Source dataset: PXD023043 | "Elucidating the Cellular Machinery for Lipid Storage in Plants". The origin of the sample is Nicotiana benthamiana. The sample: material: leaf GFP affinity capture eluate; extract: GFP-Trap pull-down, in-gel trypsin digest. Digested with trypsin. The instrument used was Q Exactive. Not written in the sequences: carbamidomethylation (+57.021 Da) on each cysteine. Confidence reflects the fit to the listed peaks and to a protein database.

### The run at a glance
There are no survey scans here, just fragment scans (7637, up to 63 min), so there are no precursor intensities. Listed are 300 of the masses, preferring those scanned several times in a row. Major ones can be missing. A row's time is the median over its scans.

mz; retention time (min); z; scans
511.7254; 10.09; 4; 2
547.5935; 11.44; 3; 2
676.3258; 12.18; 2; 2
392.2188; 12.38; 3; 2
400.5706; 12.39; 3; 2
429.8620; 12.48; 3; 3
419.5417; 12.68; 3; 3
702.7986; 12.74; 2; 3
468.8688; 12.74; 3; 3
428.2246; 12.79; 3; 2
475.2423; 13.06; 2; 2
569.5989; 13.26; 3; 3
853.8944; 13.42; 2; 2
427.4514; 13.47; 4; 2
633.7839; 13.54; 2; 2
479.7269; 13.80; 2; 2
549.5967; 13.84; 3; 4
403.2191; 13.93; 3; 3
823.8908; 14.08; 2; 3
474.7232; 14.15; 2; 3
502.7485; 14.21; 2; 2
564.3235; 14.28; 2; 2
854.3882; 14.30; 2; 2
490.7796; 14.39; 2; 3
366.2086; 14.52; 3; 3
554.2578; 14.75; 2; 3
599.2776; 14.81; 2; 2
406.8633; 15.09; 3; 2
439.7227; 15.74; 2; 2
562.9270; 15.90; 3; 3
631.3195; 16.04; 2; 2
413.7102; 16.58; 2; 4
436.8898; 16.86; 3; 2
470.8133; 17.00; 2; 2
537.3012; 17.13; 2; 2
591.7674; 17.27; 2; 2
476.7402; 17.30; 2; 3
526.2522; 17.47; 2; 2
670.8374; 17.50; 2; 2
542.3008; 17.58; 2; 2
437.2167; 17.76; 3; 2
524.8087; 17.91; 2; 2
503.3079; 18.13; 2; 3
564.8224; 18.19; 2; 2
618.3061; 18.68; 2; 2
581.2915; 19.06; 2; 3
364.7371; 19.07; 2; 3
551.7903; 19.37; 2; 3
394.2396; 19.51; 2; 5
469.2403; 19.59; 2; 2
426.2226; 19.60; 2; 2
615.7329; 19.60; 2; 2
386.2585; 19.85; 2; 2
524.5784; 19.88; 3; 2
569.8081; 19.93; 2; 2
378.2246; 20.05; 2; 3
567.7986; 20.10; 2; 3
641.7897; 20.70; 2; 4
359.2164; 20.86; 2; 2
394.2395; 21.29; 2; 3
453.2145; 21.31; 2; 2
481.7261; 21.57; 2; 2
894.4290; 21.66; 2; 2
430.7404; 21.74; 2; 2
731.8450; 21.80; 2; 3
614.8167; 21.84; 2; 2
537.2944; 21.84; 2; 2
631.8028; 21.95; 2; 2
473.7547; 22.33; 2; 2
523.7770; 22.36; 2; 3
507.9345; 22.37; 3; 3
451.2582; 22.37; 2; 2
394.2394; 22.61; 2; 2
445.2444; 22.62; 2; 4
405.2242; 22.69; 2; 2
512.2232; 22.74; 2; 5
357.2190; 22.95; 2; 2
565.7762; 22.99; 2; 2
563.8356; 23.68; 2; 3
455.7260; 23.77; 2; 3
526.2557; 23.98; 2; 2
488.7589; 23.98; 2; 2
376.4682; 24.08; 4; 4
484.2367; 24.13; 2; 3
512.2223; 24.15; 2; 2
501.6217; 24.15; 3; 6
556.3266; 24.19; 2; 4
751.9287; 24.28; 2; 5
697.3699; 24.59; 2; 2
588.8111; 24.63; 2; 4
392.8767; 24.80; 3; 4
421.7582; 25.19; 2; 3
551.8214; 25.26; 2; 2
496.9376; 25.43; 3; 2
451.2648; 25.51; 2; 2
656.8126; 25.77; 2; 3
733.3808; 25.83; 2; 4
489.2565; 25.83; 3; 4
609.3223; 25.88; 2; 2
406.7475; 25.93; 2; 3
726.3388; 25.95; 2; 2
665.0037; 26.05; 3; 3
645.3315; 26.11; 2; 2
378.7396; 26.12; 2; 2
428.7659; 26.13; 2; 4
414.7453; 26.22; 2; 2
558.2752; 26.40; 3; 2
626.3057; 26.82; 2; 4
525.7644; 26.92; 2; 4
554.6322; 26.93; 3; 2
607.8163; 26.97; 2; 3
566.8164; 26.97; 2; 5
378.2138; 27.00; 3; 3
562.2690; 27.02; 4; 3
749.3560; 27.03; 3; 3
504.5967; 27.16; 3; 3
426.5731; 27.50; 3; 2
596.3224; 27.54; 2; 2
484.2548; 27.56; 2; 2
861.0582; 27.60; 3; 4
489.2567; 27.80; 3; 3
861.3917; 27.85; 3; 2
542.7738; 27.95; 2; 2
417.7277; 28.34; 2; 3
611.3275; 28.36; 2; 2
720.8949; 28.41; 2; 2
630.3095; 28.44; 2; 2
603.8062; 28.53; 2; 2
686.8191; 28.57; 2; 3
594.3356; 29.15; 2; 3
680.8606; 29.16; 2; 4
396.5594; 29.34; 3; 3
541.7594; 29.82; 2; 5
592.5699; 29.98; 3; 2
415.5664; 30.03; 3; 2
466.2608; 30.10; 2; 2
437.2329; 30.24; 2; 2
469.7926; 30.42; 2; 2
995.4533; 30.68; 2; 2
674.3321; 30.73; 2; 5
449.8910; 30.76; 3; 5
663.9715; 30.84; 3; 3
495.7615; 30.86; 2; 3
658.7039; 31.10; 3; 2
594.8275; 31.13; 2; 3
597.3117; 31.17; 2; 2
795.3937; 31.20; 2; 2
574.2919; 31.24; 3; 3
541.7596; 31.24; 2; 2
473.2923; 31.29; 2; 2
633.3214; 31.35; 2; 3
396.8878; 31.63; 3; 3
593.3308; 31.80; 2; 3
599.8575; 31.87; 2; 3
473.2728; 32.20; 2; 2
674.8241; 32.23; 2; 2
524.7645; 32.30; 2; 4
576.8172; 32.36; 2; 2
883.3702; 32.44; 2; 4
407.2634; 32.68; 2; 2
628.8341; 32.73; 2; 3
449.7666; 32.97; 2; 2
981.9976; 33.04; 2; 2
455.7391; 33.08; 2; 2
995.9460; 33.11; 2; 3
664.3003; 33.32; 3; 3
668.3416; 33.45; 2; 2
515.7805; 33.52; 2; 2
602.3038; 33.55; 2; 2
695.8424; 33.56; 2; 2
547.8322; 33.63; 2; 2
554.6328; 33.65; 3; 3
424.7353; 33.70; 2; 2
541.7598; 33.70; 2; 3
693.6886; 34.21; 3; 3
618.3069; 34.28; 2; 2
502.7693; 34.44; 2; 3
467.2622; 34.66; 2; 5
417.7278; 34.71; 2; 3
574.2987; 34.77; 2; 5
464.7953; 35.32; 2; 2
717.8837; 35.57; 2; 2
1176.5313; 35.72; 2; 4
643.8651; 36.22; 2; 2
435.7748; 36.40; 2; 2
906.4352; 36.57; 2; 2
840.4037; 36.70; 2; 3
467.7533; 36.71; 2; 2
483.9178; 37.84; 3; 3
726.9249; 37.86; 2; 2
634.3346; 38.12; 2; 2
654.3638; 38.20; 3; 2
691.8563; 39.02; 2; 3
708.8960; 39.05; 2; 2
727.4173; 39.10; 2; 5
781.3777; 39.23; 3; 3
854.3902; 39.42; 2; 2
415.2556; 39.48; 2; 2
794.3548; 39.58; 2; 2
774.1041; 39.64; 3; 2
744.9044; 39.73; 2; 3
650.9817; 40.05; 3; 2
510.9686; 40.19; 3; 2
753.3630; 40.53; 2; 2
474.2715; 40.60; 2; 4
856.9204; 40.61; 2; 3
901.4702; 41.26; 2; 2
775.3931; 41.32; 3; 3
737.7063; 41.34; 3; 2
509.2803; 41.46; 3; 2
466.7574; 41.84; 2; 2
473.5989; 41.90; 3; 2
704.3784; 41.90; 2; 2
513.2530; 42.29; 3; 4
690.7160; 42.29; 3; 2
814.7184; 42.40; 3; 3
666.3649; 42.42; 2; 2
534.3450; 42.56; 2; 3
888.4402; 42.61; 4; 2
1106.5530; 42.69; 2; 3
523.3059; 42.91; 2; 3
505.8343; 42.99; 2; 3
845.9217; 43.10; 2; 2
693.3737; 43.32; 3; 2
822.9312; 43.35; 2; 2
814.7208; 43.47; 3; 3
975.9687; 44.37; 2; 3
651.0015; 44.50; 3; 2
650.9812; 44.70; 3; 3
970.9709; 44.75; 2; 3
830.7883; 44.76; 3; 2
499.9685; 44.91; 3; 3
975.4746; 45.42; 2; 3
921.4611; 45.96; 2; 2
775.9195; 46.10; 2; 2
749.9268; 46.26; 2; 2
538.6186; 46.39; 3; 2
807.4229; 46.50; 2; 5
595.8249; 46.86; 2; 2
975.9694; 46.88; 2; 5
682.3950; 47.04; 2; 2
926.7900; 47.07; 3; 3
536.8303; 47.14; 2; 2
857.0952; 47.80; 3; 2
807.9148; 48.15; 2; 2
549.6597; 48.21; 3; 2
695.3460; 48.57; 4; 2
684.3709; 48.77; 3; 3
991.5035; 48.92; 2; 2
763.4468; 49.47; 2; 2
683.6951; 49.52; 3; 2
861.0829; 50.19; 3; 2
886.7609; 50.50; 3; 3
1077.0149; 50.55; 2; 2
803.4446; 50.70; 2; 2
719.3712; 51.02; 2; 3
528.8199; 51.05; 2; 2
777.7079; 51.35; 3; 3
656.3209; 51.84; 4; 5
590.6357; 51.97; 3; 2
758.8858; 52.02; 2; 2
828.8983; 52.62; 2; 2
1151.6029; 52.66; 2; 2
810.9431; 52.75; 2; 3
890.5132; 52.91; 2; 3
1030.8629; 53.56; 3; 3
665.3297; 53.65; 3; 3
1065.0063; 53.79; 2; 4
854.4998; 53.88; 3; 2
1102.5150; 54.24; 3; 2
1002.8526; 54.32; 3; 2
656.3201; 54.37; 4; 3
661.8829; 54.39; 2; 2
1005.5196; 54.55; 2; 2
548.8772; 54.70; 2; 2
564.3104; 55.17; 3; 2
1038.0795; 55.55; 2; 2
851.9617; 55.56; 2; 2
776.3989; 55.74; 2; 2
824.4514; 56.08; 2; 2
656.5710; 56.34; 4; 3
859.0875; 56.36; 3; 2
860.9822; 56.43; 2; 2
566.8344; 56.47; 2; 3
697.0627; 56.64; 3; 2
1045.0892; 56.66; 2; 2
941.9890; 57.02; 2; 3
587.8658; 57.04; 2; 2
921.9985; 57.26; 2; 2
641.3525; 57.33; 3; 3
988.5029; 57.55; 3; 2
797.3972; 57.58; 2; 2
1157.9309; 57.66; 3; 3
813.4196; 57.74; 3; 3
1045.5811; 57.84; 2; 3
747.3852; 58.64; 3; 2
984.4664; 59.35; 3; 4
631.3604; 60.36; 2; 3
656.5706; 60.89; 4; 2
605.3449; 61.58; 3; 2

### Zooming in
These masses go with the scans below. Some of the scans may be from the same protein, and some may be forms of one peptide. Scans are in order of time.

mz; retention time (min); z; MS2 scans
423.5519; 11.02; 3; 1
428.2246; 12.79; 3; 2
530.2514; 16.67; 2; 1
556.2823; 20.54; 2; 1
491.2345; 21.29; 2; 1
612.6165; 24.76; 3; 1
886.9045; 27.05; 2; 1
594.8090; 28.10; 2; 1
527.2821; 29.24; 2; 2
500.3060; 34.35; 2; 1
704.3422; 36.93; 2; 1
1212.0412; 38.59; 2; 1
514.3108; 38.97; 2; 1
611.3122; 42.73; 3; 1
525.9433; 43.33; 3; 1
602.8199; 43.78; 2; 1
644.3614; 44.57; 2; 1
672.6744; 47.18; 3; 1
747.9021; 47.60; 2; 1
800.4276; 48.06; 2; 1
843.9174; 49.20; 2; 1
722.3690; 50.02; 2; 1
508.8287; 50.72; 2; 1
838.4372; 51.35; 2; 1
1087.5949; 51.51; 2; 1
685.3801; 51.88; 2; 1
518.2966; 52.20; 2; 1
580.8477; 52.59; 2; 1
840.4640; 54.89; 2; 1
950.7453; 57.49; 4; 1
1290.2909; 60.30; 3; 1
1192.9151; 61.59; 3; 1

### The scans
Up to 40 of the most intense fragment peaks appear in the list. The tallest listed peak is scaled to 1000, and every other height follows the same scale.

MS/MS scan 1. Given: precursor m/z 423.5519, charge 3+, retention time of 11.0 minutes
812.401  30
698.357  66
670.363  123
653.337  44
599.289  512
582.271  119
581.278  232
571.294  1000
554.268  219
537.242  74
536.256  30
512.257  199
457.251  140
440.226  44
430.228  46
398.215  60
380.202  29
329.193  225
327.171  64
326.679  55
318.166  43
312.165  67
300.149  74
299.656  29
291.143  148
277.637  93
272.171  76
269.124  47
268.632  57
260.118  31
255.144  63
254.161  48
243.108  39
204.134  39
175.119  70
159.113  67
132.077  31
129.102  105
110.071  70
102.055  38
What it could be:
- RPGSNSVNQGPR 0.99
Protein: a variant or close relative of Coatomer subunit alpha (LOC104241265, A0A1U7XY02, Nicotiana sylvestris)
Identified fragments: 571.29: y5, 599.29: b6, 581.28: b6-H2O, 329.19: y3, 554.27: y5-NH3, 512.26: b5, 291.14: b6-H2O 2+, 457.25: y4, 670.36: y6, 277.64: y5-NH3 2+, 272.17: y2, 300.15: b6 2+, 175.12: y1, 312.17: y3-NH3, 698.36: b7, 327.17: y6-NH3 2+, 255.14: y2-NH3, 398.22: b4, 254.16: b2, 440.23: y4-NH3, 653.34: y6-NH3, 243.11: internal NQ, 812.40: b8, 380.20: b4-H2O

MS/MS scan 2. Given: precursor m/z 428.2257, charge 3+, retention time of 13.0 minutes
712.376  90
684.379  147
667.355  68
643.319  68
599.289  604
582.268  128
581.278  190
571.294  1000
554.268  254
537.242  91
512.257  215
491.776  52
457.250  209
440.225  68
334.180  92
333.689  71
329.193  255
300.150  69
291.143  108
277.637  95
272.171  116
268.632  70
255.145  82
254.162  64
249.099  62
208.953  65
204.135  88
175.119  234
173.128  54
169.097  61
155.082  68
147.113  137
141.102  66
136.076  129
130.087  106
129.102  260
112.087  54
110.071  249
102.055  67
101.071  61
What it could be:
- RPGSNSLNQGPR 0.99
Protein: Coatomer subunit alpha (LOC104241265, A0A1U7XY02, Nicotiana sylvestris)
Identified fragments: 571.29: y5, 599.29: b6, 329.19: y3, 554.27: y5-NH3, 175.12: y1, 512.26: b5, 457.25: y4, 581.28: b6-H2O, 684.38: y6, 582.27: b6-NH3, 272.17: y2, 291.14: b6-H2O 2+, 277.64: y5-NH3 2+, 334.18: y6-NH3 2+, 712.38: b7, 255.15: y2-NH3, 300.15: b6 2+, 155.08: internal PG, 440.23: y4-NH3, 667.36: y6-NH3, 254.16: b2, 101.07: immonium Q, 112.09: immonium R-NH3

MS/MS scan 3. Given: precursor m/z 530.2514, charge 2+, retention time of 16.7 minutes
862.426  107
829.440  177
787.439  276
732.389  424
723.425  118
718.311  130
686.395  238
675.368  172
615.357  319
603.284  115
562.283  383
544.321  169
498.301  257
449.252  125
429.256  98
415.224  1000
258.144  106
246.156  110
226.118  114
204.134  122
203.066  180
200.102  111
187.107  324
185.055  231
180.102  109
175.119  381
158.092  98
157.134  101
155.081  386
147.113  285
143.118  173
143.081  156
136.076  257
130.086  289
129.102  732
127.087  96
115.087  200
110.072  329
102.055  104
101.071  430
What it could be:
- DDPGLSAQEK 0.99
Protein: Probable anion transporter 2, chloroplastic (LOC104243692, A0A1U7Y268, Nicotiana sylvestris)
Identified fragments: 415.22: y8 2+, 129.10: y1-H2O, 101.07: immonium Q, 732.39: y7, 562.28: y5, 130.09: y1-NH3, 147.11: y1, 203.07: a2, 829.44: y8, 675.37: y6, 258.14: y2-H2O, 102.06: immonium E

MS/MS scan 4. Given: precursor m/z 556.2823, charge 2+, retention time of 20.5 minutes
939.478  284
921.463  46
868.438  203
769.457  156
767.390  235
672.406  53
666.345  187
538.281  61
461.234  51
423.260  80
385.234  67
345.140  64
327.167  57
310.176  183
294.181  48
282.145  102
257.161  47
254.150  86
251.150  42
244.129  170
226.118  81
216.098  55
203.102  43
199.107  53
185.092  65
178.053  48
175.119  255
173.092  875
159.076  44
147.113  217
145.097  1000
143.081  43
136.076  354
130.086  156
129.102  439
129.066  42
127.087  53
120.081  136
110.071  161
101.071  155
What it could be:
- TAATTGADIYK 0.90
Protein: beta-galactosidase (LOC104226822, A0A1U7WB38, Nicotiana sylvestris)
Identified fragments: 145.10: a2, 173.09: b2, 129.10: y1-H2O, 136.08: immonium Y, 939.48: y9, 767.39: y7, 147.11: y1, 868.44: y8, 666.35: y6, 310.18: y2, 244.13: b3, 130.09: y1-NH3, 101.07: internal GA-CO, 226.12: b3-H2O, 423.26: y3, 185.09: internal TT-H2O, 345.14: internal TGAD, 538.28: y4, 327.17: b4-H2O, 461.23: y9-H2O 2+, 921.46: y9-H2O, 159.08: internal TG, 203.10: internal TT, 143.08: internal AA, 129.07: internal GA

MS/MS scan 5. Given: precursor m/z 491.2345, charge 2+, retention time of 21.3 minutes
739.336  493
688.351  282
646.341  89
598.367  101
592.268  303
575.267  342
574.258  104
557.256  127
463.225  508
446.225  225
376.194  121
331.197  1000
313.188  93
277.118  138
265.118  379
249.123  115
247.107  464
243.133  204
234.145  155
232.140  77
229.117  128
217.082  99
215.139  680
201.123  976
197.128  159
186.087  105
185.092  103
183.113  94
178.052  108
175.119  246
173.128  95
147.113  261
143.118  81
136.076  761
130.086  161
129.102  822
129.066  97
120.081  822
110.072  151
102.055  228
What it could be:
- EIFESSGGR 0.99
Protein: D-3-phosphoglycerate dehydrogenase (LOC107787868, A0A1S3ZL41, Nicotiana tabacum)
Identified fragments: 120.08: immonium F, 215.14: a2, 463.23: y5, 739.34: y7, 592.27: y6, 175.12: y1, 102.06: a1, 243.13: b2, 376.19: y4, 574.26: y6-H2O, 232.14: y2

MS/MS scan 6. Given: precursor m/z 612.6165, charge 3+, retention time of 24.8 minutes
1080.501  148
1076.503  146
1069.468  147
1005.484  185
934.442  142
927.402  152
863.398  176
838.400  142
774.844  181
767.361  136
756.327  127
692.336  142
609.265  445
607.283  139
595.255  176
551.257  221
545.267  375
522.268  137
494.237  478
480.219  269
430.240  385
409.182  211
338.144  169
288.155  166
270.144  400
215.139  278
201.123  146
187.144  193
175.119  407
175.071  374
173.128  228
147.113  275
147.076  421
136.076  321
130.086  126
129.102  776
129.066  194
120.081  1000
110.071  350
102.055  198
What it could be:
- SSLAAEHAAAGNFDTAM(ox)R 0.99
Protein: Coatomer subunit alpha (LOC104241265, A0A1U7XY02, Nicotiana sylvestris)
Identified fragments: 120.08: immonium F, 494.24: y4, 609.27: y5, 147.08: a2, 175.12: y1, 270.14: b3-H2O, 430.24: y4-CH4SO, 545.27: y5-CH4SO, 175.07: b2, 110.07: immonium H, 173.13: internal SL-CO, 409.18: internal AAEH, 102.06: immonium E, 129.07: internal AG, 774.84: y15 2+, 863.40: y8-CH4SO, 338.14: internal AEH, 288.16: b3, 927.40: y8, 1080.50: b12, 1069.47: y10, 1076.50: y11-CH4SO, 201.12: internal SL, 692.34: y6-CH4SO, 838.40: b9, 767.36: b8, 756.33: y6

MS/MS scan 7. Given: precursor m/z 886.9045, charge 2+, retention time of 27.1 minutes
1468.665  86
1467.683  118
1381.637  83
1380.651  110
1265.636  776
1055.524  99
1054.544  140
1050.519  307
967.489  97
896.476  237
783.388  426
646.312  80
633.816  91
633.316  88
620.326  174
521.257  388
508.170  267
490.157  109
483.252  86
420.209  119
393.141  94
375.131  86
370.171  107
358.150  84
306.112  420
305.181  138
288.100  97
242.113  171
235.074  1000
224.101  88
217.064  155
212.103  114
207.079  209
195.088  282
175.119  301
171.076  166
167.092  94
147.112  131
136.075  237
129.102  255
What it could be:
- M(ox)SASDPNSAIYVTDSAK 0.99
Protein: Tryptophan--tRNA ligase, cytoplasmic isoform X1 (LOC107832588, A0AC58TW78, Nicotiana tabacum)
Identified fragments: 235.07: b2, 1265.64: y12, 783.39: y7, 306.11: b3, 521.26: y5, 508.17: b5, 129.10: y1-H2O, 136.08: immonium Y, 896.48: y8, 207.08: a2, 620.33: y6, 242.11: b3-CH4SO, 171.08: b2-CH4SO, 217.06: b2-H2O, 1054.54: y10, 305.18: y3, 147.11: y1, 420.21: y4, 1467.68: y14, 212.10: internal PN, 1380.65: y13, 490.16: b5-H2O, 370.17: internal PNSA, 288.10: b3-H2O, 393.14: b4, 633.82: y12 2+ isotope, 633.32: y12 2+, 375.13: b4-H2O

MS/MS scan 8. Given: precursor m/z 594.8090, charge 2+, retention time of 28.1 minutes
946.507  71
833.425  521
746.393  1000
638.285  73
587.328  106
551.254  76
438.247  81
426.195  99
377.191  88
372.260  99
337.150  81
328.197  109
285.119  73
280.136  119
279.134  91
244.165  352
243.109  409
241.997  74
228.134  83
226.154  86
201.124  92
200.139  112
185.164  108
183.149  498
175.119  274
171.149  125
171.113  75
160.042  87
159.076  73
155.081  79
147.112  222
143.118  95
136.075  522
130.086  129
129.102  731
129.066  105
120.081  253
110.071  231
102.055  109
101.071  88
What it could be:
- AGNLSPAANFAR 0.90
Protein: Coatomer subunit alpha (LOC104241265, A0A1U7XY02, Nicotiana sylvestris)
Identified fragments: 746.39: y7, 833.43: y8, 243.11: b3, 175.12: y1, 120.08: immonium F, 129.07: b2, 426.20: b5-NH3, 101.07: a2, 946.51: y9

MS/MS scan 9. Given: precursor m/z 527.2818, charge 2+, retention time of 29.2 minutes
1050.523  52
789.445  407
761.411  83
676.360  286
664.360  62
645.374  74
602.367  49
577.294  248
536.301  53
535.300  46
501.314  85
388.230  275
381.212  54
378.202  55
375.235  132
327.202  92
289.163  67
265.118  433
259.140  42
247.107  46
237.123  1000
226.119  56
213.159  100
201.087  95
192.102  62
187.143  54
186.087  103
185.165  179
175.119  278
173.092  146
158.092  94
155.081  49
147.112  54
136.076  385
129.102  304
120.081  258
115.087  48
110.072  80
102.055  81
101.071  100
What it could be:
- TYLVSDVTR 0.99
Protein: a variant or close relative of Benzyl alcohol O-benzoyltransferase (HSR201, Q8GT20, Nicotiana tabacum)
Identified fragments: 237.12: a2, 265.12: b2, 789.45: y7, 136.08: immonium Y, 676.36: y6, 175.12: y1, 577.29: y5, 185.17: internal LV-CO, 375.24: y3, 213.16: internal LV, 158.09: y1-NH3, 378.20: b3, 247.11: b2-H2O, 259.14: y2-NH3

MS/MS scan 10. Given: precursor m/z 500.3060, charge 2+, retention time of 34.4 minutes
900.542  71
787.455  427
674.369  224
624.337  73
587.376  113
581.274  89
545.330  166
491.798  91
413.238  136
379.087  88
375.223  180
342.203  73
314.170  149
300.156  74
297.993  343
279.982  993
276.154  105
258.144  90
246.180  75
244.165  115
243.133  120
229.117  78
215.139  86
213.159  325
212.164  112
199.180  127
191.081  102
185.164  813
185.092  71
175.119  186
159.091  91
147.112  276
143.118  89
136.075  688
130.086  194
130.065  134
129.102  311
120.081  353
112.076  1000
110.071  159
What it could be:
- VLLEAVVEK 0.99
Protein: Insulin-degrading enzyme-like 1, peroxisomal (LOC107825793, A0AC58TW10, Nicotiana tabacum)
Identified fragments: 185.16: a2, 787.46: y7, 213.16: b2, 129.10: y1-H2O, 147.11: y1, 674.37: y6, 130.09: y1-NH3, 375.22: y3, 545.33: y5, 314.17: internal LEA, 413.24: internal LEAV, 276.15: y2, 491.80: precursor-NH3 2+, 258.14: y2-H2O, 300.16: internal EAV, 900.54: y8

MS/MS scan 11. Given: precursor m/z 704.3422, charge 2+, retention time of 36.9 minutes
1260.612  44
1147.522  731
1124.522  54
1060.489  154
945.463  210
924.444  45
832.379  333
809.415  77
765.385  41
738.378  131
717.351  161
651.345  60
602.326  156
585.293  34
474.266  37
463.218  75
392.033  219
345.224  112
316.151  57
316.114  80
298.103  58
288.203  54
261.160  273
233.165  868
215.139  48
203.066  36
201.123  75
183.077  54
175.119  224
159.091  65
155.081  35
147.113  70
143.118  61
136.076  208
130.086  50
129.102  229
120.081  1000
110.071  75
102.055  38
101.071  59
What it could be:
- FLSDIDDQEGLR 0.99
Protein: Benzyl alcohol O-benzoyltransferase (HSR201, Q8GT20, Nicotiana tabacum)
Identified fragments: 120.08: immonium F, 233.17: a2, 1147.52: y10, 832.38: y7, 261.16: b2, 175.12: y1, 945.46: y8, 717.35: y6, 602.33: y5, 1060.49: y9, 345.22: y3, 463.22: b4, 201.12: internal LS, 101.07: immonium Q, 316.15: internal LSD, 288.20: y2, 1260.61: y11, 102.06: immonium E, 474.27: y4, 203.07: internal SD, 585.29: y5-NH3

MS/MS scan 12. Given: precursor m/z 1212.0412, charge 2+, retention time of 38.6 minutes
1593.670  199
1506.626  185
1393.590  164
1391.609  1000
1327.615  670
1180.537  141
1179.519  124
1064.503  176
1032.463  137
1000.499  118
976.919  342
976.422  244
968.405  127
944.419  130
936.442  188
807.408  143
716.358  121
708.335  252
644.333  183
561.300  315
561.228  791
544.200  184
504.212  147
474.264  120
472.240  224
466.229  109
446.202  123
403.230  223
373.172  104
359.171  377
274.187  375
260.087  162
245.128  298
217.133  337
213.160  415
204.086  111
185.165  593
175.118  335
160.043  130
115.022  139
What it could be:
- VISGDPFNSDPDDQEVM(ox)SAEVR 0.99
Protein: Magnesium-chelatase subunit ChlI, chloroplastic (CHLI, O22436, Nicotiana tabacum)
Identified fragments: 1391.61: y12, 561.23: internal PFNSD, 1327.62: y12-CH4SO, 185.17: a2, 213.16: b2, 359.17: internal PFN, 274.19: y2, 976.92: y17 2+ isotope, 217.13: internal PF-CO, 175.12: y1, 561.30: y5, 245.13: internal PF, 708.34: y6, 976.42: y17 2+, 472.24: b5, 403.23: y3, 1593.67: y14, 936.44: y8, 1506.63: y13, 644.33: y6-CH4SO, 1064.50: y9, 260.09: internal SGD, 504.21: internal QEVM(ox), 807.41: y7, 1032.46: b10, 944.42: y17-CH4SO 2+, 1179.52: y10, 446.20: internal PFNS, 716.36: b7, 474.26: y4, 1000.50: y9-CH4SO, 373.17: internal ISGD

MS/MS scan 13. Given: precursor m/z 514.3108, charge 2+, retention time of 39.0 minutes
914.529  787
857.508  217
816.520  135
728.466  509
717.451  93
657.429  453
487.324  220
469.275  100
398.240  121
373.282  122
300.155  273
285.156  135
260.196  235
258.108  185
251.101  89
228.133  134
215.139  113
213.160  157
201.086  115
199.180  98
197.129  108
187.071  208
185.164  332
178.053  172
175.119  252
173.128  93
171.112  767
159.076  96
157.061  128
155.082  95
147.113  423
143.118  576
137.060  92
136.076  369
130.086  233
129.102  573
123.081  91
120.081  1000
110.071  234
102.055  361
What it could be:
- LGEAGLNLLK 0.99
Protein: D-3-phosphoglycerate dehydrogenase (LOC107787868, A0A1S3ZL41, Nicotiana tabacum)
Identified fragments: 914.53: y9, 171.11: b2, 143.12: a2, 129.10: y1-H2O, 728.47: y7, 657.43: y6, 147.11: y1, 102.06: immonium E, 300.16: b3, 260.20: y2, 130.09: y1-NH3, 487.32: y4, 857.51: y8, 187.07: internal GE, 258.11: internal GEA, 285.16: internal GLN, 228.13: internal LN, 373.28: y3, 398.24: internal GLNL, 201.09: internal EA, 159.08: internal GE-CO

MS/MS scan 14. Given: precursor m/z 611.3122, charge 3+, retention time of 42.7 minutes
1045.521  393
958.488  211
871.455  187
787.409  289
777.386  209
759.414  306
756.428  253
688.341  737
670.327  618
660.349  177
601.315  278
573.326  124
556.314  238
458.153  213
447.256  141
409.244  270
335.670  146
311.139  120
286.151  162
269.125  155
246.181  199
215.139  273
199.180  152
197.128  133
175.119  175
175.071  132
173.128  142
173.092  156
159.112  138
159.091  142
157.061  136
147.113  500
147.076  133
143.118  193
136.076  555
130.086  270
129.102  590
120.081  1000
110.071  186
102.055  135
What it could be:
- ERPAFSVSSDSLFYVK 0.99
Protein: Coatomer subunit alpha (LOC104241265, A0A1U7XY02, Nicotiana sylvestris)
Identified fragments: 120.08: immonium F, 688.34: b6, 670.33: b6-H2O, 129.10: y1-H2O, 136.08: immonium Y, 147.11: y1, 1045.52: y9, 759.41: a7, 787.41: b7, 601.32: b5, 409.24: y3, 130.09: y1-NH3, 756.43: y6, 556.31: y4, 958.49: y8, 246.18: y2, 871.46: y7, 660.35: a6, 286.15: b2, 269.13: b2-NH3, 335.67: b6-H2O 2+, 157.06: internal SS-H2O, 102.06: a1, 147.08: internal SS-CO, 175.07: internal SS, 311.14: internal FY

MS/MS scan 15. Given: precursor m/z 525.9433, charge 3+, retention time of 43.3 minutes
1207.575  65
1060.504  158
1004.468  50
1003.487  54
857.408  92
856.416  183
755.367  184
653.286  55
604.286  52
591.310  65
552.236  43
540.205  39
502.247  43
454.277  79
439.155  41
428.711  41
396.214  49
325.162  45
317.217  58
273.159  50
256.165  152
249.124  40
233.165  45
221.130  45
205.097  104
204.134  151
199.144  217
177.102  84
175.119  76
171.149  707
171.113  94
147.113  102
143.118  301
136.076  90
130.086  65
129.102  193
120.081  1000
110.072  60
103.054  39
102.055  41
What it could be:
- VVGIFGFTGEDHIGK 0.99
Protein: Tryptophan--tRNA ligase, cytoplasmic isoform X1 (LOC107832588, A0AC58TW78, Nicotiana tabacum)
Identified fragments: 120.08: immonium F, 171.15: a2, 143.12: internal GI-CO, 199.14: b2, 129.10: y1-H2O, 755.37: y7, 856.42: y8, 1060.50: y10, 256.17: b3, 204.13: y2, 205.10: internal FG, 147.11: y1, 171.11: internal GI, 177.10: internal FG-CO, 454.28: y4, 130.09: y1-NH3, 1207.58: y11, 110.07: immonium H, 317.22: y3, 1003.49: y9, 604.29: y11 2+, 221.13: internal FT-CO, 502.25: y9 2+, 102.06: immonium E, 428.71: y8 2+, 439.16: internal GEDH, 249.12: internal FT

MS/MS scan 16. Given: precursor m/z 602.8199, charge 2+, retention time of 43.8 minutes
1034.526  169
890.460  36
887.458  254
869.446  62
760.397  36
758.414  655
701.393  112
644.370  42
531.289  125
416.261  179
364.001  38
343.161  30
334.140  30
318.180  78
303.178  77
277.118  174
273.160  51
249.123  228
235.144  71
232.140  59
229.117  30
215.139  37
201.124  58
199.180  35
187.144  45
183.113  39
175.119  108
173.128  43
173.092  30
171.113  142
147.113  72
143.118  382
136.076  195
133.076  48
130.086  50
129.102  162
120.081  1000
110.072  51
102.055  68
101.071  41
What it could be:
- GIFEGGLDIAGR 0.99
Protein: a variant or close relative of Coatomer subunit alpha (LOC104241265, A0A1U7XY02, Nicotiana sylvestris)
Identified fragments: 120.08: immonium F, 758.41: y8, 143.12: a2, 887.46: y9, 249.12: internal FE-CO, 416.26: y4, 277.12: internal FE, 1034.53: y10, 171.11: b2, 531.29: y5, 701.39: y7, 175.12: y1, 318.18: b3, 303.18: y3, 102.06: immonium E, 869.45: y9-H2O, 232.14: y2, 201.12: internal LD-CO, 644.37: y6, 334.14: internal FEG, 343.16: internal GGLD, 229.12: internal LD

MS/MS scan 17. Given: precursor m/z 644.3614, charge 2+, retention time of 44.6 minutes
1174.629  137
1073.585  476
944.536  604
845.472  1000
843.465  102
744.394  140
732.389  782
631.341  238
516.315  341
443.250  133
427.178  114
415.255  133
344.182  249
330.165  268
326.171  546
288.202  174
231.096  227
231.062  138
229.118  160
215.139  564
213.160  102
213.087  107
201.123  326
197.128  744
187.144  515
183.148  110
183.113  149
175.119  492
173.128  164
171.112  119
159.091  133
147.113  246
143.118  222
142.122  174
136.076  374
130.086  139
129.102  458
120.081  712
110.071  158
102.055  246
What it could be:
- LTEVLTDLVER 0.99
Protein: Tryptophan--tRNA ligase, cytoplasmic isoform X1 (LOC107832588, A0AC58TW78, Nicotiana tabacum)
Identified fragments: 845.47: y7, 732.39: y6, 197.13: b2-H2O, 944.54: y8, 215.14: b2, 326.17: b3-H2O, 187.14: a2, 175.12: y1, 1073.59: y9, 516.32: y4, 201.12: internal EV-CO, 330.17: internal TEV, 344.18: b3, 102.06: immonium E, 631.34: y5, 231.10: internal TE, 229.12: internal EV, 1174.63: y10, 443.25: b4, 415.26: a4, 213.09: internal TE-H2O, 213.16: internal VL

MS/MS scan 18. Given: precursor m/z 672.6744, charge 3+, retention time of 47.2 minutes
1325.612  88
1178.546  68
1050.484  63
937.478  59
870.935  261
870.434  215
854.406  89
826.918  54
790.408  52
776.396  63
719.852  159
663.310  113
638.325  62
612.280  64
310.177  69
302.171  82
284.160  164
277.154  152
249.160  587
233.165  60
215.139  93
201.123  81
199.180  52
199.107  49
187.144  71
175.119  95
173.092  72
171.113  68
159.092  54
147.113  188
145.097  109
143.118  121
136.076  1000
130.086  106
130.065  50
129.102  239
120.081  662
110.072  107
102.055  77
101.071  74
What it could be:
- YLSTILFQSIREECEK 0.99
Protein: Cysteine synthase (LOC104219371, A0A1U7W303, Nicotiana sylvestris)
Identified fragments: 136.08: immonium Y, 120.08: immonium F, 249.16: a2, 870.94: b14 2+, 129.10: y1-H2O, 870.43: y14 2+, 147.11: y1, 284.16: internal LST-H2O, 719.85: y11 2+, 277.15: b2, 663.31: y10 2+, 130.09: y1-NH3, 215.14: internal TI, 1325.61: y10, 302.17: internal LST, 201.12: internal LS, 102.06: immonium E, 101.07: immonium Q, 187.14: internal TI-CO, 1178.55: y9, 776.40: y12 2+, 1050.48: y8, 826.92: y13 2+

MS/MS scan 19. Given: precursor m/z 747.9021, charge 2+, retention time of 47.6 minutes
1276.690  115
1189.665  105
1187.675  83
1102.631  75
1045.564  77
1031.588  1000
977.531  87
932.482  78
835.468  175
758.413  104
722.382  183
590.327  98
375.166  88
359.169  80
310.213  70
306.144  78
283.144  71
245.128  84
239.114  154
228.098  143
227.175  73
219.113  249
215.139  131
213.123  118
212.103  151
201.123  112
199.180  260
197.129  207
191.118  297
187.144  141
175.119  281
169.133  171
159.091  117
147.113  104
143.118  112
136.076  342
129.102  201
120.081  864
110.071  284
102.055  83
What it could be:
- AFSSAPVISFAIER 0.99
Protein: Coatomer subunit alpha (LOC104241265, A0A1U7XY02, Nicotiana sylvestris)
Identified fragments: 1031.59: y9, 120.08: immonium F, 191.12: a2, 175.12: y1, 219.11: b2, 197.13: internal PV, 722.38: y6, 835.47: y7, 169.13: internal PV-CO, 1276.69: y12, 201.12: internal IS, 1189.67: y11, 375.17: b4-H2O, 102.06: immonium E, 306.14: b3, 1102.63: y10, 310.21: internal PVI

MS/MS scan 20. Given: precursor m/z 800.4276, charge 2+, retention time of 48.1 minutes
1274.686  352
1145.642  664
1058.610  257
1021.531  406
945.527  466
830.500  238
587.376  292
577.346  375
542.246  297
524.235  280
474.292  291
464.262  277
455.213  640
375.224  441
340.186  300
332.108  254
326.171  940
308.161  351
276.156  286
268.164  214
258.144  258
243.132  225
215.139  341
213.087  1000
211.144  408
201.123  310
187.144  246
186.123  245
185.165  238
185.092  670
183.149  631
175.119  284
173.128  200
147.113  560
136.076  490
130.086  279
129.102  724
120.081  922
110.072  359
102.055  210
What it could be:
- DPLESIDSGVLVVEK 0.99
Protein: Magnesium-chelatase subunit ChlI, chloroplastic (CHLI, O22436, Nicotiana tabacum)
Identified fragments: 213.09: b2, 326.17: b3, 129.10: y1-H2O, 185.09: a2, 1145.64: y11, 455.21: b4, 183.15: internal PL-CO, 147.11: y1, 945.53: y9, 375.22: y3, 211.14: internal PL, 1274.69: y12, 308.16: b3-H2O, 215.14: internal LE-CO, 201.12: internal SI, 340.19: internal PLE, 542.25: b5, 587.38: y5, 474.29: y4, 276.16: y2, 524.24: b5-H2O, 130.09: y1-NH3, 464.26: y9-H2O 2+, 258.14: y2-H2O, 1058.61: y10, 830.50: y8, 243.13: internal LE, 102.06: immonium E, 173.13: internal SI-CO

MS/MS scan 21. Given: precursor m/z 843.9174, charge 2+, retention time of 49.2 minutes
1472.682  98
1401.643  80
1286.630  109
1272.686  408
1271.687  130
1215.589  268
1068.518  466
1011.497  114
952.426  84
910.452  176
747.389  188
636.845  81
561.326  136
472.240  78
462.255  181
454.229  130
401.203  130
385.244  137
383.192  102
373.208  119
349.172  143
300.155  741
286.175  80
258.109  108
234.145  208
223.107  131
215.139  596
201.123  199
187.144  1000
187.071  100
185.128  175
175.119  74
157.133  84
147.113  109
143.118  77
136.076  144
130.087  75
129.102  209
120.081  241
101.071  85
What it could be:
- TLADAFGTYGEVLDSK 0.99
Protein: Glycine-rich RNA-binding protein-like isoform X1 (LOC104238791, Q40427, Nicotiana sylvestris)
Identified fragments: 187.14: a2, 300.16: internal LAD, 215.14: b2, 1068.52: y10, 1215.59: y11, 120.08: immonium F, 129.10: y1-H2O, 234.15: y2, 747.39: y7, 462.26: y4, 910.45: y8, 185.13: internal LA, 136.08: immonium Y, 349.17: y3, 561.33: y5, 401.20: b4, 454.23: b5-H2O, 373.21: a4, 1011.50: y9, 1286.63: y12, 147.11: y1, 258.11: internal ADA, 383.19: b4-H2O, 187.07: internal AD, 1472.68: y14, 157.13: internal LA-CO, 1401.64: y13, 286.18: b3, 472.24: b5, 130.09: y1-NH3

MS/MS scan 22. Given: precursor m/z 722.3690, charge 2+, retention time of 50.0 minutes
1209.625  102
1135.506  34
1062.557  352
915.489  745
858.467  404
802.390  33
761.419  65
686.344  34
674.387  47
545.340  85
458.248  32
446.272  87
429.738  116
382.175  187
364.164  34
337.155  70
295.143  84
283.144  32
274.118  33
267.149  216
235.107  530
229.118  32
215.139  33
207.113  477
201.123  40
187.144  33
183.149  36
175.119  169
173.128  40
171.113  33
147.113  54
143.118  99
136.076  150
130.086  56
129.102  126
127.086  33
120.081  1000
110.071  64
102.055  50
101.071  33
What it could be:
- SFFFGPSEVSALR 0.99
Protein: Benzyl alcohol O-benzoyltransferase (HSR201, Q8GT20, Nicotiana tabacum)
Identified fragments: 120.08: immonium F, 915.49: y9, 235.11: b2, 207.11: a2, 858.47: y8, 1062.56: y10, 267.15: internal FF-CO, 382.18: b3, 175.12: y1, 429.74: y8 2+, 1209.63: y11, 446.27: y4, 545.34: y5, 295.14: internal FF, 761.42: y7, 102.06: immonium E, 674.39: y6, 201.12: internal EV-CO, 364.16: b3-H2O, 229.12: internal EV, 458.25: y9 2+

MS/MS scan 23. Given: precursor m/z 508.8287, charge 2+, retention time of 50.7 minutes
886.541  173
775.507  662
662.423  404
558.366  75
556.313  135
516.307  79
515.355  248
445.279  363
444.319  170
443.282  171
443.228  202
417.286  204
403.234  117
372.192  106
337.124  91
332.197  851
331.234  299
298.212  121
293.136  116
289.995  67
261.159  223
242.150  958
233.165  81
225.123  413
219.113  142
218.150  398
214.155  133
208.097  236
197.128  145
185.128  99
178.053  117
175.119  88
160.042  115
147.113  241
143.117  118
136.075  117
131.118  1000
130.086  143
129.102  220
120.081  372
What it could be:
- LQLFALIAK 0.99
Protein: Insulin-degrading enzyme-like 1, peroxisomal (LOC107825793, A0AC58TW10, Nicotiana tabacum)
Identified fragments: 242.15: b2, 332.20: internal LFA, 775.51: y7, 225.12: b2-NH3, 662.42: y6, 218.15: y2, 120.08: immonium F, 445.28: internal LFAL, 331.23: y3, 515.36: y5, 147.11: y1, 261.16: internal LF, 129.10: y1-H2O, 886.54: y8-NH3, 444.32: y4, 130.09: y1-NH3, 219.11: internal FA, 556.31: b5-NH3, 214.16: a2, 298.21: internal ALI, 185.13: internal AL, 233.17: internal LF-CO

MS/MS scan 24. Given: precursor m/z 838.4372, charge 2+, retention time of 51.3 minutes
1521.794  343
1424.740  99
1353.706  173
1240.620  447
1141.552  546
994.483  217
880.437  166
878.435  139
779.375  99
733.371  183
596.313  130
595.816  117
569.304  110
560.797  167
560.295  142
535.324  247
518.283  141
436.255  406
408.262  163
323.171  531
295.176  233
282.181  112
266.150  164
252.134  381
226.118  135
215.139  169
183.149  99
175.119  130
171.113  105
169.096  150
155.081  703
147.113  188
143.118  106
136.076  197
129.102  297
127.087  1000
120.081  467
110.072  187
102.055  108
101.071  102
What it could be:
- GPPALVFNFSQLEEK 0.99
Protein: Coatomer subunit alpha (LOC104241265, A0A1U7XY02, Nicotiana sylvestris)
Identified fragments: 127.09: a2, 155.08: b2, 1141.55: y9, 323.17: b4, 120.08: immonium F, 1240.62: y10, 436.26: b5, 252.13: b3, 1521.79: y13, 129.10: y1-H2O, 535.32: b6, 295.18: a4, 994.48: y8, 147.11: y1, 733.37: y6, 1353.71: y11, 880.44: y7, 266.15: internal PPA, 408.26: a5, 169.10: internal PA, 518.28: y4, 282.18: internal PAL, 102.06: immonium E, 101.07: immonium Q, 1424.74: y12

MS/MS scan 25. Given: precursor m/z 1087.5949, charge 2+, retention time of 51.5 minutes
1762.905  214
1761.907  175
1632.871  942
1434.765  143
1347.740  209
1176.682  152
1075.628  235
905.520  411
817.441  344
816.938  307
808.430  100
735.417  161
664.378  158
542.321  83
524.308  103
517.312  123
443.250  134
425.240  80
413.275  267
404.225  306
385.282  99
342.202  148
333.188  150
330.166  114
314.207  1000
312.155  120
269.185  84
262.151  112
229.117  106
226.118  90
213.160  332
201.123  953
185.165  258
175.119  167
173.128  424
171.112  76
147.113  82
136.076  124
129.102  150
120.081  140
What it could be:
- TVLVEPTSGNTGIGLAFIAASR 0.99
Protein: Cysteine synthase (LOC104219371, A0A1U7W303, Nicotiana sylvestris)
Identified fragments: 314.21: b3, 201.12: b2, 1632.87: y17, 173.13: a2, 905.52: y9, 817.44: y17 2+ isotope, 213.16: internal VL, 816.94: y17 2+, 404.23: y4, 413.28: b4, 185.17: internal VL-CO, 1075.63: y11, 1762.91: y18 isotope, 1347.74: y14, 1761.91: y18, 175.12: y1, 735.42: y7, 664.38: y6, 1176.68: y12, 333.19: y3, 342.20: internal LVE, 1434.77: y15, 120.08: immonium F, 517.31: y5, 262.15: y2, 229.12: internal VE, 524.31: b5-H2O, 808.43: y17-NH3 2+, 385.28: a4, 542.32: b5, 171.11: internal GI

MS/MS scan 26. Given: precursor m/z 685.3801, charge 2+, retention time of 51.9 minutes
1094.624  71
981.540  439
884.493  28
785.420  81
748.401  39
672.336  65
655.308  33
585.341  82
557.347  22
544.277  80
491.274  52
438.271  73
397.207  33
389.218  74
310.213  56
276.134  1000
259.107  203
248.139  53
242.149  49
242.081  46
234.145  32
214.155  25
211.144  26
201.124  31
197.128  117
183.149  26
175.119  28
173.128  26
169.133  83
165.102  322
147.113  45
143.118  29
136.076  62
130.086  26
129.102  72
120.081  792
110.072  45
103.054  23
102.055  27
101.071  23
What it could be:
- FQIPVIQFYSK 0.99
Protein: a variant or close relative of Benzyl alcohol O-benzoyltransferase (HSR201, Q8GT20, Nicotiana tabacum)
Identified fragments: 276.13: b2, 120.08: immonium F, 981.54: y8, 259.11: b2-NH3, 197.13: internal PV, 169.13: internal PV-CO, 585.34: b5, 785.42: y6, 544.28: y4, 389.22: b3, 438.27: internal QIPV, 129.10: y1-H2O, 1094.62: y9, 672.34: y5, 136.08: immonium Y, 310.21: internal IPV, 248.14: a2, 491.27: y8 2+, 242.15: internal QI, 147.11: y1, 748.40: internal PVIQFY, 655.31: y5-NH3, 397.21: y3, 234.15: y2, 884.49: y7, 130.09: y1-NH3, 211.14: internal IP, 183.15: internal IP-CO, 214.16: internal QI-CO, 101.07: immonium Q, 557.35: a5

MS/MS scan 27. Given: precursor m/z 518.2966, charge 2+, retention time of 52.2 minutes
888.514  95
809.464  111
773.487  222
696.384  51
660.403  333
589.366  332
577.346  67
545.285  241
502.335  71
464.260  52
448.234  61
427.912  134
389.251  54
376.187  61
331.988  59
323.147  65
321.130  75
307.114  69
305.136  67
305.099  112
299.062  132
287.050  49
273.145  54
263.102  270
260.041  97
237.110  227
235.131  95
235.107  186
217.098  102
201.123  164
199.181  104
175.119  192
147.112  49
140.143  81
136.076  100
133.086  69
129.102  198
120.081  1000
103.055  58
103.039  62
What it could be:
- FDLASILTR 0.99
Protein: isoamylase (LOC104221820, A0A1U7WAJ9, Nicotiana sylvestris)
Identified fragments: 120.08: immonium F, 660.40: y6, 589.37: y5, 263.10: b2, 773.49: y7, 175.12: y1, 235.11: a2, 201.12: internal SI, 888.51: y8, 502.34: y4, 376.19: b3, 389.25: y3

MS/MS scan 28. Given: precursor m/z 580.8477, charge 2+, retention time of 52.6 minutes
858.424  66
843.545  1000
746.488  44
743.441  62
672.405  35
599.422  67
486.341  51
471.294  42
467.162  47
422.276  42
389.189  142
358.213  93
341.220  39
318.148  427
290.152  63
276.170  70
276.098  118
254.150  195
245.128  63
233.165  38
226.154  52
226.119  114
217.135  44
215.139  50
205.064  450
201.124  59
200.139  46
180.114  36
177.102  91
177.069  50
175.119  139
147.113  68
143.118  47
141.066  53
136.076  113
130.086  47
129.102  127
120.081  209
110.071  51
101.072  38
What it could be:
- M(ox)GLPFLLVVR 0.99
Protein: Probable anion transporter 2, chloroplastic (LOC104243692, A0A1U7Y268, Nicotiana sylvestris)
Identified fragments: 843.55: y7, 205.06: b2, 318.15: b3, 120.08: immonium F, 254.15: b3-CH4SO, 175.12: y1, 358.21: internal LPF, 599.42: y5, 245.13: internal PF, 290.15: a3, 141.07: b2-CH4SO, 486.34: y4, 177.07: a2, 746.49: y6, 217.14: internal PF-CO, 422.28: y7 2+, 471.29: internal LPFL

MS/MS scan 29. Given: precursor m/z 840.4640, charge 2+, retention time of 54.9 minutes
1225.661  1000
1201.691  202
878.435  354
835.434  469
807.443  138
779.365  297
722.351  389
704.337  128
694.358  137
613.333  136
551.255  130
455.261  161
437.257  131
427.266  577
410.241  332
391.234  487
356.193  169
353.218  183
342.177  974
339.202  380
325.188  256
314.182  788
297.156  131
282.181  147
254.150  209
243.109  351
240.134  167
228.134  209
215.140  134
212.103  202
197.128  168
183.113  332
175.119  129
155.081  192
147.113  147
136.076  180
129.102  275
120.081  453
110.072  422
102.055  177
What it could be:
- GGVGAIPGVASFYIPFK 0.90
Protein: Benzyl alcohol O-benzoyltransferase (HSR201, Q8GT20, Nicotiana tabacum)
Identified fragments: 1225.66: y11, 342.18: b5, 314.18: a5, 427.27: a6, 391.23: y3, 120.08: immonium F, 339.20: internal GAIP, 129.10: y1-H2O, 325.19: internal PGVA, 254.15: internal PGV, 228.13: internal VGA, 136.08: immonium Y, 455.26: b6, 282.18: internal AIP, 147.11: y1, 613.33: y11 2+

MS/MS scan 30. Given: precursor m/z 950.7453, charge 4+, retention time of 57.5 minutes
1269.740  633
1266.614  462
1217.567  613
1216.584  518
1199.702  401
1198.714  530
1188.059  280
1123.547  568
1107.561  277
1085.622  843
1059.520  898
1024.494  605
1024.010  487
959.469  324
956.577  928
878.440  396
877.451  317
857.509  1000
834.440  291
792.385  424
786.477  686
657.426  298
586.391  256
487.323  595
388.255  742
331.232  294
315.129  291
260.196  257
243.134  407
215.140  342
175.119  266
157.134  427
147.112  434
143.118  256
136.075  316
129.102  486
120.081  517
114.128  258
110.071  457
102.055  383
What it could be:
- LIQHENVTATPHLGASTM(ox)EAQEGVAIEVAEAVVGALK 0.98
Protein: D-3-phosphoglycerate dehydrogenase (LOC107787868, A0A1S3ZL41, Nicotiana tabacum)
Identified fragments: 857.51: y9, 956.58: y10, 1059.52: b20 2+, 1085.62: y11, 388.26: y4, 786.48: y8, 1269.74: y13, 487.32: y5, 1123.55: b21 2+, 1198.71: y12, 1216.58: b23 2+, 1024.01: b19 2+, 129.10: y1-H2O, 110.07: immonium H, 147.11: y1, 792.39: b22 3+, 243.13: internal IE, 102.06: immonium E, 215.14: internal IE-CO, 959.47: b18 2+, 877.45: b17-NH3 2+, 657.43: y7, 331.23: y3, 315.13: internal QEG, 834.44: b7, 1188.06: b22 2+, 1107.56: b10, 260.20: y2, 586.39: y6

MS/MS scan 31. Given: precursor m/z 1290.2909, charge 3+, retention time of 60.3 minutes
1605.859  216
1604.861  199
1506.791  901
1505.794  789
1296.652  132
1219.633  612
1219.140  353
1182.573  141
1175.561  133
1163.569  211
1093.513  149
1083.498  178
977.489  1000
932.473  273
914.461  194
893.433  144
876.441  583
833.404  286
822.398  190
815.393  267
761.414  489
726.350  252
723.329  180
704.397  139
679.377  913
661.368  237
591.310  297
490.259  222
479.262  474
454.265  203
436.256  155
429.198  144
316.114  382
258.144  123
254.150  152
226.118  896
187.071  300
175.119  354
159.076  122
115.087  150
What it could be: unidentified

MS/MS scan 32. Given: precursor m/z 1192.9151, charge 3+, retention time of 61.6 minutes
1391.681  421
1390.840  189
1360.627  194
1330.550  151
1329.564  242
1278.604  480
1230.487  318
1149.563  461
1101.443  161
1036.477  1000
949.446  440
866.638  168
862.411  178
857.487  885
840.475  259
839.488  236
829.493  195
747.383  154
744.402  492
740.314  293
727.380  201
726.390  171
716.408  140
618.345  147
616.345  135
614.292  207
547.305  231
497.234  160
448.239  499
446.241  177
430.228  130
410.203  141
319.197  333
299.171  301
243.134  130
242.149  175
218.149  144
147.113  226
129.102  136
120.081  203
What it could be:
- IQGIGAGFIPGNLDQDVM(ox)DEVIEISSDEAVETAK 0.98
Protein: Cysteine synthase (LOC104219371, A0A1U7W303, Nicotiana sylvestris)
Identified fragments: 1036.48: y10, 857.49: b9, 448.24: y4, 744.40: b8, 1278.60: y12, 1149.56: y11, 949.45: y9, 1391.68: y13, 319.20: y3, 299.17: b3, 547.31: y5, 147.11: y1, 120.08: immonium F, 727.38: b8-NH3, 829.49: a9, 1360.63: y25 2+, 862.41: y8, 242.15: b2, 726.39: b8-H2O, 497.23: internal PGNLD, 747.38: y7, 618.35: y6, 218.15: y2, 716.41: a8, 129.10: y1-H2O, 243.13: internal IE, 430.23: y4-H2O

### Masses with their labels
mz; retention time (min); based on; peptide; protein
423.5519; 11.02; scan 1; RPGSNSVNQGPR; a variant or close relative of Coatomer subunit alpha (A0A1U7XY02)
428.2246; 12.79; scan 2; RPGSNSLNQGPR; Coatomer subunit alpha (A0A1U7XY02)
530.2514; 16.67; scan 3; DDPGLSAQEK; Probable anion transporter 2, chloroplastic (A0A1U7Y268)
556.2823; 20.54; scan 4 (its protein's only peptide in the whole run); TAATTGADIYK; beta-galactosidase (A0A1U7WB38) (rests on one peptide)
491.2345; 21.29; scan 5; EIFESSGGR; D-3-phosphoglycerate dehydrogenase (A0A1S3ZL41)
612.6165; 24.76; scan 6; SSLAAEHAAAGNFDTAM(ox)R; Coatomer subunit alpha (A0A1U7XY02)
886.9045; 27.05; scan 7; M(ox)SASDPNSAIYVTDSAK; Tryptophan--tRNA ligase, cytoplasmic isoform X1 (A0AC58TW78)
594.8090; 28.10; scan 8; AGNLSPAANFAR; Coatomer subunit alpha (A0A1U7XY02)
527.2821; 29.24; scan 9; TYLVSDVTR; a variant or close relative of HSR201
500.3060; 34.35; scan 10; VLLEAVVEK; Insulin-degrading enzyme-like 1, peroxisomal (A0AC58TW10)
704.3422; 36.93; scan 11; FLSDIDDQEGLR; HSR201
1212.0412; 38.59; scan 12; VISGDPFNSDPDDQEVM(ox)SAEVR; CHLI
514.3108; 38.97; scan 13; LGEAGLNLLK; D-3-phosphoglycerate dehydrogenase (A0A1S3ZL41)
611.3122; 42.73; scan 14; ERPAFSVSSDSLFYVK; Coatomer subunit alpha (A0A1U7XY02)
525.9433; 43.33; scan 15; VVGIFGFTGEDHIGK; Tryptophan--tRNA ligase, cytoplasmic isoform X1 (A0AC58TW78)
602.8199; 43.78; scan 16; GIFEGGLDIAGR; a variant or close relative of Coatomer subunit alpha (A0A1U7XY02)
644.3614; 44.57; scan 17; LTEVLTDLVER; Tryptophan--tRNA ligase, cytoplasmic isoform X1 (A0AC58TW78)
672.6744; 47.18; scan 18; YLSTILFQSIREECEK; Cysteine synthase (A0A1U7W303)
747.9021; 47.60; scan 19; AFSSAPVISFAIER; Coatomer subunit alpha (A0A1U7XY02)
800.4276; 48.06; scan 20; DPLESIDSGVLVVEK; CHLI
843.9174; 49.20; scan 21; TLADAFGTYGEVLDSK; Glycine-rich RNA-binding protein-like isoform X1 (Q40427)
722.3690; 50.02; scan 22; SFFFGPSEVSALR; HSR201
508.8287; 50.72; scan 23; LQLFALIAK; Insulin-degrading enzyme-like 1, peroxisomal (A0AC58TW10)
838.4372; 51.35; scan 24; GPPALVFNFSQLEEK; Coatomer subunit alpha (A0A1U7XY02)
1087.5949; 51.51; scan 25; TVLVEPTSGNTGIGLAFIAASR; Cysteine synthase (A0A1U7W303)
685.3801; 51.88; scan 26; FQIPVIQFYSK; a variant or close relative of HSR201
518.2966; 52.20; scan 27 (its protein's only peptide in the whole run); FDLASILTR; isoamylase (A0A1U7WAJ9) (rests on one peptide)
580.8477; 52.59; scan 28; M(ox)GLPFLLVVR; Probable anion transporter 2, chloroplastic (A0A1U7Y268)
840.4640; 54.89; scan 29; GGVGAIPGVASFYIPFK; HSR201
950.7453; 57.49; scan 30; LIQHENVTATPHLGASTM(ox)EAQEGVAIEVAEAVVGALK; D-3-phosphoglycerate dehydrogenase (A0A1S3ZL41)
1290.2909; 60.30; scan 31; unknown; -
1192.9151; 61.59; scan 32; IQGIGAGFIPGNLDQDVM(ox)DEVIEISSDEAVETAK; Cysteine synthase (A0A1U7W303)

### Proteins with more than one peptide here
- Scans 1, 2, 6, 8, 14, 16, 19 and 24: 8 peptides of Coatomer subunit alpha (LOC104241265, A0A1U7XY02, Nicotiana sylvestris) or of its close relatives.
- Scans 3 and 28: 2 peptides of Probable anion transporter 2, chloroplastic (LOC104243692, A0A1U7Y268, Nicotiana sylvestris). These scans cover residues 284-293 and 379-388 of its 604 residues.
- Scans 5, 13 and 30: 3 peptides of D-3-phosphoglycerate dehydrogenase (LOC107787868, A0A1S3ZL41, Nicotiana tabacum). These scans cover residues 66-75, 112-120 and 324-360 of its 599 residues.
- Scans 7, 15 and 17: 3 peptides of Tryptophan--tRNA ligase, cytoplasmic isoform X1 (LOC107832588, A0AC58TW78, Nicotiana tabacum). These scans cover residues 194-208, 281-297 and 365-375 of its 402 residues.
- Scans 9, 11, 22, 26 and 29: 5 peptides of Benzyl alcohol O-benzoyltransferase (HSR201, Q8GT20, Nicotiana tabacum) or of its close relatives.
- Scans 10 and 23: 2 peptides of Insulin-degrading enzyme-like 1, peroxisomal (LOC107825793, A0AC58TW10, Nicotiana tabacum). These scans cover residues 599-607 and 771-779 of its 971 residues.
- Scans 12 and 20: 2 peptides of Magnesium-chelatase subunit ChlI, chloroplastic (CHLI, O22436, Nicotiana tabacum). These scans cover residues 143-164 and 406-420 of its 426 residues.
- Scans 18, 25 and 32: 3 peptides of Cysteine synthase (LOC104219371, A0A1U7W303, Nicotiana sylvestris). These scans cover residues 133-154, 288-321 and 367-382 of its 387 residues.